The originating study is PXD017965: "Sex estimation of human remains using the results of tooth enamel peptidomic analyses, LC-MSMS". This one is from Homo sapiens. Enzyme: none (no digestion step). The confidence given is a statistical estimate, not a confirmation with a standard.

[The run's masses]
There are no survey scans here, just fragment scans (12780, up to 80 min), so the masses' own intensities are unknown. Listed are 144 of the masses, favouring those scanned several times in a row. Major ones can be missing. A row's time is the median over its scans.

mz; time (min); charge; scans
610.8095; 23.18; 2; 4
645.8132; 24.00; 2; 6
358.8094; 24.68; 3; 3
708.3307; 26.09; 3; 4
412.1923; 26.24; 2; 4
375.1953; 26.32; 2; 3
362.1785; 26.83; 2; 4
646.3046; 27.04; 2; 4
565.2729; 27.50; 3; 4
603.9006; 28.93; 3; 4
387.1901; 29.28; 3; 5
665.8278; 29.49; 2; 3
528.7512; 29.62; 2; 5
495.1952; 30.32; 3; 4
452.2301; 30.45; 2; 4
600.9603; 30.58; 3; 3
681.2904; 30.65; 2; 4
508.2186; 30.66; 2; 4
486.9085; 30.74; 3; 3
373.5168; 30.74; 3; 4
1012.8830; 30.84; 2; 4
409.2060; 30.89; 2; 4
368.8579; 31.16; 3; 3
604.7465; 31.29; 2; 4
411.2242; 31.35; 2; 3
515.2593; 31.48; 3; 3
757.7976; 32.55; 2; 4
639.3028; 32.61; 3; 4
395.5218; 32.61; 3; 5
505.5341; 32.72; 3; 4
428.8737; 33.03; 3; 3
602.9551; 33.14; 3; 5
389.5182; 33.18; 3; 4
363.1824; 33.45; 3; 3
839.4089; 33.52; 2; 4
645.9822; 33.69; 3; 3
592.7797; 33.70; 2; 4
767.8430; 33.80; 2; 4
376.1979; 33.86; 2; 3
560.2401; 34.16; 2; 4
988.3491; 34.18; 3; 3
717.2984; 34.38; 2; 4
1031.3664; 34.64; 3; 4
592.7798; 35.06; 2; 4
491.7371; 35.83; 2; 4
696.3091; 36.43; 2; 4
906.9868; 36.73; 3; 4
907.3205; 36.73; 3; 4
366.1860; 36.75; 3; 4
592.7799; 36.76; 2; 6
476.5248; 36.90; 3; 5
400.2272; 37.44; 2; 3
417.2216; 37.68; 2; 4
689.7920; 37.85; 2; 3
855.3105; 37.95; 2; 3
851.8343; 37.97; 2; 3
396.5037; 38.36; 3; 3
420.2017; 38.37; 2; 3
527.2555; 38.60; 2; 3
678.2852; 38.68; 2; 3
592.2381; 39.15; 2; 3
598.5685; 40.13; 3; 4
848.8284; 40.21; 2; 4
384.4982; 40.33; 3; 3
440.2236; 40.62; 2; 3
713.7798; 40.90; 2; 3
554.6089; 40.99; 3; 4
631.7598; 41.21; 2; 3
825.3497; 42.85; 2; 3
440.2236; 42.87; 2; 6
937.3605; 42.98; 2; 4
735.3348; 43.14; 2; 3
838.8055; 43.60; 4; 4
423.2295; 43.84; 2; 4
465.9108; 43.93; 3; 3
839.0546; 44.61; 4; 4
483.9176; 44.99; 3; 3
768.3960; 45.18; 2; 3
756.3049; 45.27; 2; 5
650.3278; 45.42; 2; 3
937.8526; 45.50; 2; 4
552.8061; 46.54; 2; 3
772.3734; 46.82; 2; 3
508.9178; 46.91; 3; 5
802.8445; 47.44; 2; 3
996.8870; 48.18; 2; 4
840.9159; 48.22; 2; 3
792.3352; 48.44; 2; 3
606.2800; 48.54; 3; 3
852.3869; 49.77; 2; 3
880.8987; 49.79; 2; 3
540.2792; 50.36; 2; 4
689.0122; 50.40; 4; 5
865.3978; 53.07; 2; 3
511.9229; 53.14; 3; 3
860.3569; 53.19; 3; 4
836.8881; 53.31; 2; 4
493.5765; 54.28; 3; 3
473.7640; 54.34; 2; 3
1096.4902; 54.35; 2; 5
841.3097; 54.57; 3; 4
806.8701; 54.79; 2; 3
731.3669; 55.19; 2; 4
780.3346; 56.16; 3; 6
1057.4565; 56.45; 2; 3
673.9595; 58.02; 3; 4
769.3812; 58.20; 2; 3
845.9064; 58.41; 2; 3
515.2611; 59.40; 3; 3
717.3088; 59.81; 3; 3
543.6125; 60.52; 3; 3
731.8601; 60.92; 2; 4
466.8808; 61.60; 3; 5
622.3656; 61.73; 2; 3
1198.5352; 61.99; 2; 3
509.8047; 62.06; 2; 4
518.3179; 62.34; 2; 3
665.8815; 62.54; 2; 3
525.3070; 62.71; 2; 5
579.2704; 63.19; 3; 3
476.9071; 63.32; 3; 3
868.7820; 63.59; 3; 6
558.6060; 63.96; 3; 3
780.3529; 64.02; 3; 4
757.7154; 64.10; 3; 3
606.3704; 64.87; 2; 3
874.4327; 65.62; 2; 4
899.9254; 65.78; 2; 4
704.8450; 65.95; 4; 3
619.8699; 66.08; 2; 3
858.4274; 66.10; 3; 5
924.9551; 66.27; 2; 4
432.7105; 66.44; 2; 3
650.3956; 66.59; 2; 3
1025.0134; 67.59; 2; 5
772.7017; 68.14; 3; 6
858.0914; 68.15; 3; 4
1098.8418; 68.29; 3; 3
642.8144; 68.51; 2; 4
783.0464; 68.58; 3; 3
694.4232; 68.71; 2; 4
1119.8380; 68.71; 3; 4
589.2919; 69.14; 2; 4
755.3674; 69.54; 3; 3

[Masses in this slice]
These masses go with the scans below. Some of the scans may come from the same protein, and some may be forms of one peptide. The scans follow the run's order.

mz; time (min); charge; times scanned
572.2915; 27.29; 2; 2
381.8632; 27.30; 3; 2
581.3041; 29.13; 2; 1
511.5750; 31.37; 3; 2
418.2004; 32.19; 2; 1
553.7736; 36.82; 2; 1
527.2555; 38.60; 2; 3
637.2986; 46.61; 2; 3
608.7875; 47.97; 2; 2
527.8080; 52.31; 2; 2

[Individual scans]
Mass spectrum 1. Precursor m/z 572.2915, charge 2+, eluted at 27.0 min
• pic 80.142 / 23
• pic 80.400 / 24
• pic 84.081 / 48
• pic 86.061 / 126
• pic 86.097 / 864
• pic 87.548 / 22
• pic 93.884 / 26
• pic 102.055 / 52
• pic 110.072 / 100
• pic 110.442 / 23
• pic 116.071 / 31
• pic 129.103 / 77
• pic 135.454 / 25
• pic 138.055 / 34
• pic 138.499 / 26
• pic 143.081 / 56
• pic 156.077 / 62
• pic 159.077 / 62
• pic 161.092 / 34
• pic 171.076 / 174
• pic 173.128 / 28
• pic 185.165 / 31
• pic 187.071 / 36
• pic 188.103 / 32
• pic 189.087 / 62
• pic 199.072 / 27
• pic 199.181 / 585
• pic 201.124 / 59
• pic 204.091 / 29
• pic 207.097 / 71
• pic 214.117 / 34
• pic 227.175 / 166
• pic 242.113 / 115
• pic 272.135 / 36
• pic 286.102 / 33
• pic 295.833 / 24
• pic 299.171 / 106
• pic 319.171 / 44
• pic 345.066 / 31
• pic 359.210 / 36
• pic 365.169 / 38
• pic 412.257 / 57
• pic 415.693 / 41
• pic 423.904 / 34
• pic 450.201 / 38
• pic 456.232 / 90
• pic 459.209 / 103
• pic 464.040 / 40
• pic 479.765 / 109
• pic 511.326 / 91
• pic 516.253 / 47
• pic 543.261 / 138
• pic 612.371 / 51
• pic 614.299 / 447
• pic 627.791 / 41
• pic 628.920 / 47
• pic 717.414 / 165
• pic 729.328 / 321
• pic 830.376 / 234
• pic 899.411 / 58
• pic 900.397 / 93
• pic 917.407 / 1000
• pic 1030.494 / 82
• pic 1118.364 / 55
Peak labels:
ion	m/z
y3	319.171
y4	456.232
y5	543.261
y5++	272.135
y6	614.299
y7	729.328
y7++	365.169
y8	830.376
y8++	415.693
y9	917.407
y9++	459.209
y10	1030.494
b2	227.175
y9-H2O	899.411
y9-H2O++	450.201
a2	199.181
int(AS)	159.077
int(ST-CO)	161.092
int(ST-H2O)	171.076
int(LS-CO)	173.128
int(DA)	187.071
int(ST)	189.087
int(LS)	201.124
immonium L/I	86.097
immonium H	110.072
Best candidate: LLSTDASHSRG
Reliability: high
From: Collagen alpha-1(XVII) chain (COL17A1, Q9UMD9)

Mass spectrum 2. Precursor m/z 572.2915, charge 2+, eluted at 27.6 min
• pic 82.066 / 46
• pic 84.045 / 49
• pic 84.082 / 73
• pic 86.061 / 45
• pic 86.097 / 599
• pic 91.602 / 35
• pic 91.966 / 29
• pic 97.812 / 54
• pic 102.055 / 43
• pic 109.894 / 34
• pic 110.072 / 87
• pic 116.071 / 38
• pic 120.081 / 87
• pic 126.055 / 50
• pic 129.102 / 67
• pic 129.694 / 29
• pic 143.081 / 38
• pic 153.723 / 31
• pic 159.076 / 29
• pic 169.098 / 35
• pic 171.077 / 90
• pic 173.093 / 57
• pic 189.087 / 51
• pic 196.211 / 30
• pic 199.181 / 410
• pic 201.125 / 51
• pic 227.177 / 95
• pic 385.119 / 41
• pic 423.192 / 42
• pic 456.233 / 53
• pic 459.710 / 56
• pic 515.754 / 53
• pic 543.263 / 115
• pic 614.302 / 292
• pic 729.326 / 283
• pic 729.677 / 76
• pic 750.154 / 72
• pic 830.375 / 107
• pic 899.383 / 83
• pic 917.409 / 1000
The same precursor as scan 1. The peaks in common include that scan's b2, y4, y5, y6, y7, y8 and y9.
Peak labels:
ion	m/z
y4	456.233
y5	543.263
y6	614.302
y7	729.326
y8	830.375
y9	917.409
y10++	515.754
b2	227.177
a2	199.181
int(AS)	159.076
int(ST-H2O)	171.077
int(ST)	189.087
int(LS)	201.125
immonium L/I	86.097
immonium H	110.072
Best candidate: LLSTDASHSRG
Reliability: high
From: Collagen alpha-1(XVII) chain (COL17A1, Q9UMD9)

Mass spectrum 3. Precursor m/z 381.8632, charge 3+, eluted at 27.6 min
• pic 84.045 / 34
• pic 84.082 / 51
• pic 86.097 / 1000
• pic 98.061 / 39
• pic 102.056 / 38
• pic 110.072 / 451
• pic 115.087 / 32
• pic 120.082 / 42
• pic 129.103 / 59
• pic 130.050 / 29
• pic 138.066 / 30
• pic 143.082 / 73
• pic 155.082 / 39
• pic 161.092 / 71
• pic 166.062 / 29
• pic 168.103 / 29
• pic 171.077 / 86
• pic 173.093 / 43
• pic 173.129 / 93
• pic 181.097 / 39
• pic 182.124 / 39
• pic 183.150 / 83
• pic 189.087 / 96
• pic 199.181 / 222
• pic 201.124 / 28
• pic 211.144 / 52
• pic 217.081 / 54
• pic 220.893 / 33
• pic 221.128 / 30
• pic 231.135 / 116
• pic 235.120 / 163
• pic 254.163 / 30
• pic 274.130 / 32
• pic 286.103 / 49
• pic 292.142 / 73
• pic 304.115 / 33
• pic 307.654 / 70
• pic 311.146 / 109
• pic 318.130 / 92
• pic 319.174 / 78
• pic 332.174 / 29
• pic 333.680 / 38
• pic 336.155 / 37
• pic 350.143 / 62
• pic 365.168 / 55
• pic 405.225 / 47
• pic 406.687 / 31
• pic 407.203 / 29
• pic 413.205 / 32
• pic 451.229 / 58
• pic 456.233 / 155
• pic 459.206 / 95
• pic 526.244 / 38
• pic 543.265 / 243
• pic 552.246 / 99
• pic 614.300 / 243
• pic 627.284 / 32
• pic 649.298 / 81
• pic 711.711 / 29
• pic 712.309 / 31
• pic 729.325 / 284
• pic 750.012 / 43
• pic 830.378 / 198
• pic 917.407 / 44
The same neutral mass as scan 1, at another charge. The peaks in common include that scan's y4, y5, y6, y7, y7++, y8, y9 and y9++.
Peak labels:
ion	m/z
y3	319.174
y4	456.233
y5	543.265
y6	614.300
y6++	307.654
y7	729.325
y7++	365.168
y8	830.378
y9	917.407
y9++	459.206
b8++	413.205
y5-NH3	526.244
y7-NH3	712.309
y8-H2O++	406.687
a2	199.181
int(ST-CO)	161.092
int(ST-H2O)	171.077
int(LS-CO)	173.129
int(ST)	189.087
int(LS)	201.124
int(TD)	217.081
int(STD-H2O)	286.103
int(STD)	304.115
immonium L/I	86.097
immonium H	110.072
Best candidate: LLSTDASHSRG
Reliability: high
From: Collagen alpha-1(XVII) chain (COL17A1, Q9UMD9)

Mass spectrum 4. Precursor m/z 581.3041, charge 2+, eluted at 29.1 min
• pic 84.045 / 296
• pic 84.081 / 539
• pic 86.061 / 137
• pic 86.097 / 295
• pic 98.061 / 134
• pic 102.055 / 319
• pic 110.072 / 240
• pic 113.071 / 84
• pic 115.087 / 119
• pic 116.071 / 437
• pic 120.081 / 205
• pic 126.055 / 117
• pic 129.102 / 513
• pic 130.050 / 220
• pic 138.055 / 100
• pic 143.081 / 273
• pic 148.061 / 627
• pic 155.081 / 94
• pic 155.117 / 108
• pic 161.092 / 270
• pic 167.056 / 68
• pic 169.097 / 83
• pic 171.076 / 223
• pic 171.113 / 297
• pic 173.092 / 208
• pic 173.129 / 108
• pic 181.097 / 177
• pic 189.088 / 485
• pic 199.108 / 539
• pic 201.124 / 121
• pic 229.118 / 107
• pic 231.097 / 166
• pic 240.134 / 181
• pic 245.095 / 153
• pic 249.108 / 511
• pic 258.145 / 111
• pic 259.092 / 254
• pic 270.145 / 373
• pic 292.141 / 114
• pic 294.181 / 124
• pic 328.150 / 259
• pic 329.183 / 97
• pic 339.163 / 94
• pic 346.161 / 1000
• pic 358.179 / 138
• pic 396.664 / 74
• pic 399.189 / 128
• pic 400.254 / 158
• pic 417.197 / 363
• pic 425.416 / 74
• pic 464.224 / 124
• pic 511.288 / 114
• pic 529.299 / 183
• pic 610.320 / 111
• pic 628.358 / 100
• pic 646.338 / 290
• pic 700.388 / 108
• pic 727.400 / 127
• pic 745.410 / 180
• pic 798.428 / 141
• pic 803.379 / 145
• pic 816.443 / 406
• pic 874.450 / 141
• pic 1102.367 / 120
Peak labels:
ion	m/z
y1	148.061
y2	249.108
y3	346.161
y8	874.450
b2	189.088
b4	417.197
b6	646.338
b7	745.410
b8	816.443
y1-H2O	130.050
y2-H2O	231.097
y3-H2O	328.150
b2-H2O	171.076
b3-H2O	270.145
b4-H2O	399.189
b7-H2O	727.400
b8-H2O	798.428
a2	161.092
int(AP)	169.097
int(VA)	171.113
int(TV-CO)	173.129
int(PT-H2O)	181.097
int(PT)	199.108
int(TV)	201.124
int(VE)	229.118
int(EK-H2O)	240.134
int(EK)	258.145
int(KTVA)	400.254
immonium E-H2O	84.045
immonium K-NH3	84.081
immonium E	102.055
Best candidate: STVEKTVAPTE
Reliability: high
From: Immunoglobulin lambda-1 light chain (P0DOX8) (or a close relative)

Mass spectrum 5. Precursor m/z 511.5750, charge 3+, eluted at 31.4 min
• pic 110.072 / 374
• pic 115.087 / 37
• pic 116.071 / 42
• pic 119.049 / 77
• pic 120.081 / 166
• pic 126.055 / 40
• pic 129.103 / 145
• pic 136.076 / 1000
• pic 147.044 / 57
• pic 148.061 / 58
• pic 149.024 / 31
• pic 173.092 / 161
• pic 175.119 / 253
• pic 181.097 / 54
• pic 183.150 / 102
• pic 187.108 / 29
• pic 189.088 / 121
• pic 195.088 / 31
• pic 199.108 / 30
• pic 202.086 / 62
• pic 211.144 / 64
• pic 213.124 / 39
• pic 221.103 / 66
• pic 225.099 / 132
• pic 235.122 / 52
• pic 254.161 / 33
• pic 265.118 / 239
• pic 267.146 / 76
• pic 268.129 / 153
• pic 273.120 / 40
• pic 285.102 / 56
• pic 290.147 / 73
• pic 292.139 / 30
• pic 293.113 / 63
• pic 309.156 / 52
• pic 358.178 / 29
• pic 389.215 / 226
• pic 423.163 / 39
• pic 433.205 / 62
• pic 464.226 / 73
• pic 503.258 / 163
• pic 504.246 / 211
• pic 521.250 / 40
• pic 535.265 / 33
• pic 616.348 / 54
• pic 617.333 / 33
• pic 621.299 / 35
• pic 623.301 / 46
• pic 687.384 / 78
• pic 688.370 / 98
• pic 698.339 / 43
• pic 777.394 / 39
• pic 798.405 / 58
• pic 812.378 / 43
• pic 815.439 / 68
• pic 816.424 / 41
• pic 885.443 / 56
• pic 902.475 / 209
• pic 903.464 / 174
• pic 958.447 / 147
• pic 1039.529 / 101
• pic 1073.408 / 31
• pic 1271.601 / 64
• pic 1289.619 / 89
Peak labels:
ion	m/z
y1	175.119
y2	290.147
y3	389.215
y4	503.258
y5	616.348
y6	687.384
y7	815.439
y8	902.475
y9	1039.529
b2	293.113
y2-NH3	273.120
y7-NH3	798.405
y8-NH3	885.443
a2	265.118
int(SH)	225.099
immonium H	110.072
immonium Y	136.076
Best candidate: YENSHSQAINVDR
Reliability: high
From: Amelogenin, Y isoform (AMELY, Q99218)

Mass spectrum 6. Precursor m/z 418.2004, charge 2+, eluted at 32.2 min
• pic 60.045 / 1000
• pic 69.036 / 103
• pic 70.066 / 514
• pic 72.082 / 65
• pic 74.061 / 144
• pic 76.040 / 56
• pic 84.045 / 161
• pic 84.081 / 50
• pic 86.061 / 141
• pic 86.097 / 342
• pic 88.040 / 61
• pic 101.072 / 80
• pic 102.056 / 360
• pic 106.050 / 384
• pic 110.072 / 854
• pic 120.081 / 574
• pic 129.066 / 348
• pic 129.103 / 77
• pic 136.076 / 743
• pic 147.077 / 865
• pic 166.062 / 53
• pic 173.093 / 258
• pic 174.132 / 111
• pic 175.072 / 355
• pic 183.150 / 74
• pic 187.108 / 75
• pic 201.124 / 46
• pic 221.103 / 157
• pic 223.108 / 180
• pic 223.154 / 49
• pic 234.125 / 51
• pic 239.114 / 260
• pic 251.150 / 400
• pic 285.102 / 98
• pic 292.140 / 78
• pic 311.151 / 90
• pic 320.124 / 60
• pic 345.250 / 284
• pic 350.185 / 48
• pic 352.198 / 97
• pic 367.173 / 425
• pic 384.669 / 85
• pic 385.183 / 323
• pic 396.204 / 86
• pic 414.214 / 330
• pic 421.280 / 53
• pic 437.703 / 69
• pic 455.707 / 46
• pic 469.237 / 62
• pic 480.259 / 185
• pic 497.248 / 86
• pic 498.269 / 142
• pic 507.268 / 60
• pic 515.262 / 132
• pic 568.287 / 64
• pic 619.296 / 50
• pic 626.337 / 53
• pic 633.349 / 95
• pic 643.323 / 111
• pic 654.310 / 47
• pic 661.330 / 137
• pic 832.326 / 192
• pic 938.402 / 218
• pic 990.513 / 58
Peak labels:
ion	m/z
y1	76.040
y2	147.077
y4	385.183
y5	498.269
y6	661.330
b2	175.072
y2-H2O	129.066
y4-H2O	367.173
y5-H2O	480.259
y6-H2O	643.323
b3-H2O	320.124
a1	60.045
int(TA)	173.093
int(HT-H2O)	221.103
int(LH-CO)	223.154
int(HT)	239.114
int(LH)	251.150
int(LHT)	352.198
int(YLH)	414.214
int(YLHT)	515.262
immonium T	74.061
immonium L/I	86.097
immonium H	110.072
immonium Y	136.076
Best candidate: SSYLHTAG
Reliability: high
From: Collagen alpha-1(XVII) chain (COL17A1, Q9UMD9)

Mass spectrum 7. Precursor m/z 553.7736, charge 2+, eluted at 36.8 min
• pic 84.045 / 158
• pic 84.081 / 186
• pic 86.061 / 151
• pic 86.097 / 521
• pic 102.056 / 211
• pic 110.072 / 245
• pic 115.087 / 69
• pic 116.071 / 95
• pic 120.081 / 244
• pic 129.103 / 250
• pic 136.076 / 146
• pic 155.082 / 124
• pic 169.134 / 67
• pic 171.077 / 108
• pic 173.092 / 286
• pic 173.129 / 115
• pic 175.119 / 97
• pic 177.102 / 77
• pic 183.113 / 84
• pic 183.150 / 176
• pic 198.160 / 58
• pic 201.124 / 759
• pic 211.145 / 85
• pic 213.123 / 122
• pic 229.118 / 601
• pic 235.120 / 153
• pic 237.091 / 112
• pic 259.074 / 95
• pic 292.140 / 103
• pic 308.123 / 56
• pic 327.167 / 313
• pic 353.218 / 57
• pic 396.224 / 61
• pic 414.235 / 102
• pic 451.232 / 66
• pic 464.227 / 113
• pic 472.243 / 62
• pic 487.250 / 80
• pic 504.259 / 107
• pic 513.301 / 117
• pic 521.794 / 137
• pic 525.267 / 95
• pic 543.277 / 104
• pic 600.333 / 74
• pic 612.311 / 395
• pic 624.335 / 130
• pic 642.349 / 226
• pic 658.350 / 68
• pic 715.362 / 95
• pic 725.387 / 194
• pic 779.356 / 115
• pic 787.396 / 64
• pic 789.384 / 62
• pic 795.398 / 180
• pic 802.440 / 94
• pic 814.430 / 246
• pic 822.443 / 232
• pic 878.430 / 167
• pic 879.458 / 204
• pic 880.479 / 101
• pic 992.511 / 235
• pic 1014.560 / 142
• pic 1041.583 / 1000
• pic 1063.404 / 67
Peak labels:
ion	m/z
y2	237.091
y7	779.356
y8	878.430
b2	229.118
b6	642.349
y2-CH4SO	173.092
y5-CH4SO	472.243
y6-CH4SO	600.333
y7-CH4SO	715.362
y8-CH4SO	814.430
b6-H2O	624.335
a2	201.124
immonium E-H2O	84.045
immonium K-NH3	84.081
immonium E	102.056
Best candidate: VEVDKAVEM[+15.9949]A
Reliability: fairly high
From: Matrix metalloproteinase-20 (MMP20, O60882)

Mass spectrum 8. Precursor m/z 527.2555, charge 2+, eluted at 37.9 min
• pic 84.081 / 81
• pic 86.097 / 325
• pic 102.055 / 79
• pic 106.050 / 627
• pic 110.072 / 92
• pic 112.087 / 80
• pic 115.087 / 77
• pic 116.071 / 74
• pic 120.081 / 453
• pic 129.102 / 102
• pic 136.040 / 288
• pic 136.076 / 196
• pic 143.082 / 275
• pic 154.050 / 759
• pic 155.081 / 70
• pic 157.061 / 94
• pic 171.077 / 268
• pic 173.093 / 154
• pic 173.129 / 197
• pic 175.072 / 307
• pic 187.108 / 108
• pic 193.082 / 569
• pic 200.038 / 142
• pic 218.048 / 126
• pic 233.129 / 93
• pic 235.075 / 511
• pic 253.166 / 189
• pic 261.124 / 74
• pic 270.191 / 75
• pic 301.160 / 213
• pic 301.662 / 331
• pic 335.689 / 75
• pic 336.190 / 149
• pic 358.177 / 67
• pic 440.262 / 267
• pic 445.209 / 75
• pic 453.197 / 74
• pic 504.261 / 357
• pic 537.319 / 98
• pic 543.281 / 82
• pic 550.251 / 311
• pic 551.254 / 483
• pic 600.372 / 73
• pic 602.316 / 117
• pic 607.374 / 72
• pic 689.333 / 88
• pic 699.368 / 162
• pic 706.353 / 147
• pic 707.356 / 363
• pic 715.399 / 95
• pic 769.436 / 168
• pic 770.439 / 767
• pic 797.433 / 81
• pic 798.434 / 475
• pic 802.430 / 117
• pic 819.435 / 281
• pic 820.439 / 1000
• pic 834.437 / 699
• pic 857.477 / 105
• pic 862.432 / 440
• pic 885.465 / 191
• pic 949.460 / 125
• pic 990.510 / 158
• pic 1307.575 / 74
Peak labels:
ion	m/z
y1	106.050
y2	193.082
y4	453.197
y5	550.251
y6	706.353
y7	819.435
b2	235.075
b4	504.261
b5++	301.160
y2-H2O	175.072
y6-NH3	689.333
b2-CH4SO	171.077
b4-CH4SO	440.262
b5-CH4SO	537.319
b7-CH4SO	797.433
int(PPY)	358.177
int(PPYS)	445.209
immonium L/I	86.097
immonium R-NH3	112.087
immonium Y	136.076
Best candidate: SM[+15.9949]IRPPYSS
Reliability: high
From: Amelogenin, Y isoform (AMELY, Q99218)

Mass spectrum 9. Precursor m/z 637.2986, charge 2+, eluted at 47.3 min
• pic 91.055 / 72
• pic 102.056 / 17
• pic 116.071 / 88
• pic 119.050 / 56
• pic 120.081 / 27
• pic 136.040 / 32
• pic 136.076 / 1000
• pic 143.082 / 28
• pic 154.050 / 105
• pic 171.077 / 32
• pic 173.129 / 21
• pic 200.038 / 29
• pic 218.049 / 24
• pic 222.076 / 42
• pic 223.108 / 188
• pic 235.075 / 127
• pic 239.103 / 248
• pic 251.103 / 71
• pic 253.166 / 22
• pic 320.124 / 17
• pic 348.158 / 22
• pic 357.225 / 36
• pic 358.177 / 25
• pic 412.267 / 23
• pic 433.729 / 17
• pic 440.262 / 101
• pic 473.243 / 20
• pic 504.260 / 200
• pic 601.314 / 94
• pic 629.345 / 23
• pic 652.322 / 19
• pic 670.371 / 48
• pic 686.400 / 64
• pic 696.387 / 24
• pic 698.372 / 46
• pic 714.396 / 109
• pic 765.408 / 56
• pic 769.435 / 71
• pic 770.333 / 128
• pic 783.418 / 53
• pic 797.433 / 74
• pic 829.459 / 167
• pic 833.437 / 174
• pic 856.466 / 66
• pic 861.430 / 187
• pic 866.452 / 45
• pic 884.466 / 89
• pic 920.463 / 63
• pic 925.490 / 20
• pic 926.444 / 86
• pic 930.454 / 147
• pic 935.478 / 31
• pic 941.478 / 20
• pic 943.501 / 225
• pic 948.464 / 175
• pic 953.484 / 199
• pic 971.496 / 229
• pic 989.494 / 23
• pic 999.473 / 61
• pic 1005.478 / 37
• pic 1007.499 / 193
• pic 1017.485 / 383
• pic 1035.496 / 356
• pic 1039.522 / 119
Compared with scan 8, the neutral mass is about 220.09 Da heavier. Recurring here: scan 8's b2 and b4. Moved by the same mass: that scan's y5 to 770.333 (y7 here), y6 to 926.444 (y8 here), y7 to 1039.522 (y9 here).
Peak labels:
ion	m/z
y2	239.103
y7	770.333
y8	926.444
y9	1039.522
b2	235.075
b3	348.158
b4	504.260
b5	601.314
b6	698.372
b7	861.430
b8	948.464
b9	1035.496
b2-CH4SO	171.077
b4-CH4SO	440.262
b7-CH4SO	797.433
b8-CH4SO	884.466
b8-H2O	930.454
b9-CH4SO	971.496
b9-H2O	1017.485
a6	670.371
a7	833.437
a8	920.463
a9	1007.499
int(YS-CO)	223.108
int(YS)	251.103
int(PPY)	358.177
immonium Y	136.076
Best candidate: SM[+15.9949]IRPPYSSYG
Reliability: high
From: Amelogenin, Y isoform (AMELY, Q99218)

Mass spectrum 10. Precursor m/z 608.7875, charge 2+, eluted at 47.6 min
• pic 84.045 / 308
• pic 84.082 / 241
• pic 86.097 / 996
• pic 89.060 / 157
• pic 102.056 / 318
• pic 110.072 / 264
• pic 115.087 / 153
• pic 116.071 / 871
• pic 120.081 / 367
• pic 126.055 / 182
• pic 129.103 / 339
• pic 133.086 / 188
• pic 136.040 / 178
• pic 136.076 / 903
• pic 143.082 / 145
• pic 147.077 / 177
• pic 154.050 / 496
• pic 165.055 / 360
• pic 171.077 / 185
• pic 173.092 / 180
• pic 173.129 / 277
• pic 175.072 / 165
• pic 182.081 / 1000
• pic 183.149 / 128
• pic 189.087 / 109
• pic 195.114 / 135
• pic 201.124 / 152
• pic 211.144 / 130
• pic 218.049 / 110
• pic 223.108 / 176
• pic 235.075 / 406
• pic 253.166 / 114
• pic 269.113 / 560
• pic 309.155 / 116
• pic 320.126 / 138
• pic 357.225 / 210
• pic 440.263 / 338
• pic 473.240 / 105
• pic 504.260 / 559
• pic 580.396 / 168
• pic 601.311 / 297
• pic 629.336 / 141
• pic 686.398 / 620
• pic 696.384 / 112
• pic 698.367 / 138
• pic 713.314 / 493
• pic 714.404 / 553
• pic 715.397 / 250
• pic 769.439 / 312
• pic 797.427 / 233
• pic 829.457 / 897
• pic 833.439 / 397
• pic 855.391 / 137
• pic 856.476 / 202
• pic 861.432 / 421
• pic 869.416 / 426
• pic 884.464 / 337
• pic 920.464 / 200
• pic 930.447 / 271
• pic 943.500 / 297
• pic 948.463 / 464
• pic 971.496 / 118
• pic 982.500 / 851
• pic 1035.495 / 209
Relative to scan 9, the neutral mass is about 57.02 Da lighter. The peaks in common include that scan's b2, b4, b5, b6, b7, b8 and b9. Moved by the same mass: scan 9's y2 to 182.081 (y1 here), y7 to 713.314 (y6 here), y8 to 869.416 (y7 here), y9 to 982.500 (y8 here).
Peak labels:
ion	m/z
y1	182.081
y2	269.113
y6	713.314
y7	869.416
y8	982.500
b2	235.075
b4	504.260
b5	601.311
b6	698.367
b7	861.432
b8	948.463
b9	1035.495
b2-CH4SO	171.077
b4-CH4SO	440.263
b7-CH4SO	797.427
b8-CH4SO	884.464
b8-H2O	930.447
b9-CH4SO	971.496
a7	833.439
a8	920.464
immonium L/I	86.097
immonium Y	136.076
Best candidate: SM[+15.9949]IRPPYSSY
Reliability: high
From: Amelogenin, Y isoform (AMELY, Q99218)

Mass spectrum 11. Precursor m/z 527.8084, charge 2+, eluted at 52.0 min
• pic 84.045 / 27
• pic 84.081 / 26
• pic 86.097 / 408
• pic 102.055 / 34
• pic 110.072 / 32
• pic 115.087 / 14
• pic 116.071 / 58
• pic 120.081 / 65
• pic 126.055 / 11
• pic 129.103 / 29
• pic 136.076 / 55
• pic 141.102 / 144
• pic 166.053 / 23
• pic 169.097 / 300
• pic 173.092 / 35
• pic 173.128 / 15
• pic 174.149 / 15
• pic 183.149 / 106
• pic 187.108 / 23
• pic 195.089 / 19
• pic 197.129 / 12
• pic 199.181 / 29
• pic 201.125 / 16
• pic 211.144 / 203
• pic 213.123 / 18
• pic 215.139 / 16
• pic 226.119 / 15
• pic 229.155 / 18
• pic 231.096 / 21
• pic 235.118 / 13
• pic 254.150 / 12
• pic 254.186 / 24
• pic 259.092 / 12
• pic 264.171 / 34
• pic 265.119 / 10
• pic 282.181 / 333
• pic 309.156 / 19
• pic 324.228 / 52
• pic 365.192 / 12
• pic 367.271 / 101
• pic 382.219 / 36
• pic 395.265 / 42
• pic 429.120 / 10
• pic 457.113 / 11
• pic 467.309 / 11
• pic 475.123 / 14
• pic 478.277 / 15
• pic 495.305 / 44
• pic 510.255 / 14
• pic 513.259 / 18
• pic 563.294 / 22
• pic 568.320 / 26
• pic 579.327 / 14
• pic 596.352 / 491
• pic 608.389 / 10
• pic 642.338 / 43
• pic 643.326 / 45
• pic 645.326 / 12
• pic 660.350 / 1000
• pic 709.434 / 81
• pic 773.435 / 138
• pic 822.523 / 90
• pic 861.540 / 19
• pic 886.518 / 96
Peak labels:
ion	m/z
y1	166.053
y4	563.294
y5	660.350
y6	773.435
y7	886.518
b2	169.097
b3	282.181
b4	395.265
y1-CH4SO	102.055
y2-CH4SO	215.139
y5-CH4SO	596.352
y5-NH3	643.326
y6-CH4SO	709.434
y7-CH4SO	822.523
b3-H2O	264.171
a2	141.102
a3	254.186
a4	367.271
int(PL-CO)	183.149
int(PL)	211.144
int(PQ)	226.119
int(PLI)	324.228
int(PQR)	382.219
int(IPQR)	495.305
immonium Q-NH3	84.045
immonium L/I	86.097
Best candidate: APLIPQRLM[+15.9949]
Reliability: high
From: Odontogenic ameloblast-associated protein (ODAM, A1E959)

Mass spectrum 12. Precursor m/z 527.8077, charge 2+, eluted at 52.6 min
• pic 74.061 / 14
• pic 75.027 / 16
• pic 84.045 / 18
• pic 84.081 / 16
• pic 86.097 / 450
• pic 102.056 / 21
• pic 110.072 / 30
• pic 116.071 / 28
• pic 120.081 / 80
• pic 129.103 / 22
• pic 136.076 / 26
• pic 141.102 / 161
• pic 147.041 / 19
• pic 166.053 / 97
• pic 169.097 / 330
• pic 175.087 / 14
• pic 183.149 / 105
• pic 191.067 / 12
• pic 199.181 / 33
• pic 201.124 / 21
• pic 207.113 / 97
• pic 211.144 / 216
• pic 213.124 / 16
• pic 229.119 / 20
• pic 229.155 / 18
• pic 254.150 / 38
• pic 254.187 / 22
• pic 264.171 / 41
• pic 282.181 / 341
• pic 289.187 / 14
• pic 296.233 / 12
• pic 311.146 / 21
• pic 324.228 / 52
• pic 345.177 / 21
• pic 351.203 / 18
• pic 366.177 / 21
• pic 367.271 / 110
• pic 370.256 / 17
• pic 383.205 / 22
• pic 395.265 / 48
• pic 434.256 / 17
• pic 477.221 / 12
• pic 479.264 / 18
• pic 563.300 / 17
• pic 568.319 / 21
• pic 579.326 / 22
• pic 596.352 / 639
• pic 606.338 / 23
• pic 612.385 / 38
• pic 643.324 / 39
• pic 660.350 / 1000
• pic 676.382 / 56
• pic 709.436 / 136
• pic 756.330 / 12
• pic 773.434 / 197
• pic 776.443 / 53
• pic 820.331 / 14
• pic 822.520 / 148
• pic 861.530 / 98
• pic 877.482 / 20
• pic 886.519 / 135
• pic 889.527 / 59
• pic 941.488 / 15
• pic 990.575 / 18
The same precursor as scan 11. Recurring here: scan 11's b2, b3, b4, y1, y4, y5, y6 and y7.
Peak labels:
ion	m/z
y1	166.053
y4	563.300
y5	660.350
y6	773.434
y7	886.519
b2	169.097
b3	282.181
b4	395.265
y1-CH4SO	102.056
y5-CH4SO	596.352
y5-NH3	643.324
y6-CH4SO	709.436
y7-CH4SO	822.520
b3-H2O	264.171
a2	141.102
a3	254.187
a4	367.271
int(PL-CO)	183.149
int(PL)	211.144
int(PLI)	324.228
immonium Q-NH3	84.045
immonium L/I	86.097
Best candidate: APLIPQRLM[+15.9949]
Reliability: high
From: Odontogenic ameloblast-associated protein (ODAM, A1E959)

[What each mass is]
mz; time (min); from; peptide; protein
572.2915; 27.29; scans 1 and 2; LLSTDASHSRG; COL17A1
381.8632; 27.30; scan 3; LLSTDASHSRG; COL17A1
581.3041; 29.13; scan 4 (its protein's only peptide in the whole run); STVEKTVAPTE; Immunoglobulin lambda-1 light chain (P0DOX8) (or a close relative) (rests on one peptide)
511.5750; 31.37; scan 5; YENSHSQAINVDR; AMELY
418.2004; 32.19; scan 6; SSYLHTAG; COL17A1
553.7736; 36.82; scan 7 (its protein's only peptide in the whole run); VEVDKAVEM[+15.9949]A; MMP20 (rests on one peptide)
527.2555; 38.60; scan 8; SM[+15.9949]IRPPYSS; AMELY
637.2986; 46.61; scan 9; SM[+15.9949]IRPPYSSYG; AMELY
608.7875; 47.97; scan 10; SM[+15.9949]IRPPYSSY; AMELY
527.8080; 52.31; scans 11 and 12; APLIPQRLM[+15.9949]; ODAM

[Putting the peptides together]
- Scans 1, 2, 3 and 6: 2 peptides of Collagen alpha-1(XVII) chain (COL17A1, Q9UMD9). These scans cover residues 1202-1209 and 1281-1291 of its 1497 residues.
- Scans 5, 8, 9 and 10: 4 peptides of Amelogenin, Y isoform (AMELY, Q99218). These scans cover residues 33-45 and 58-68 of its 206 residues.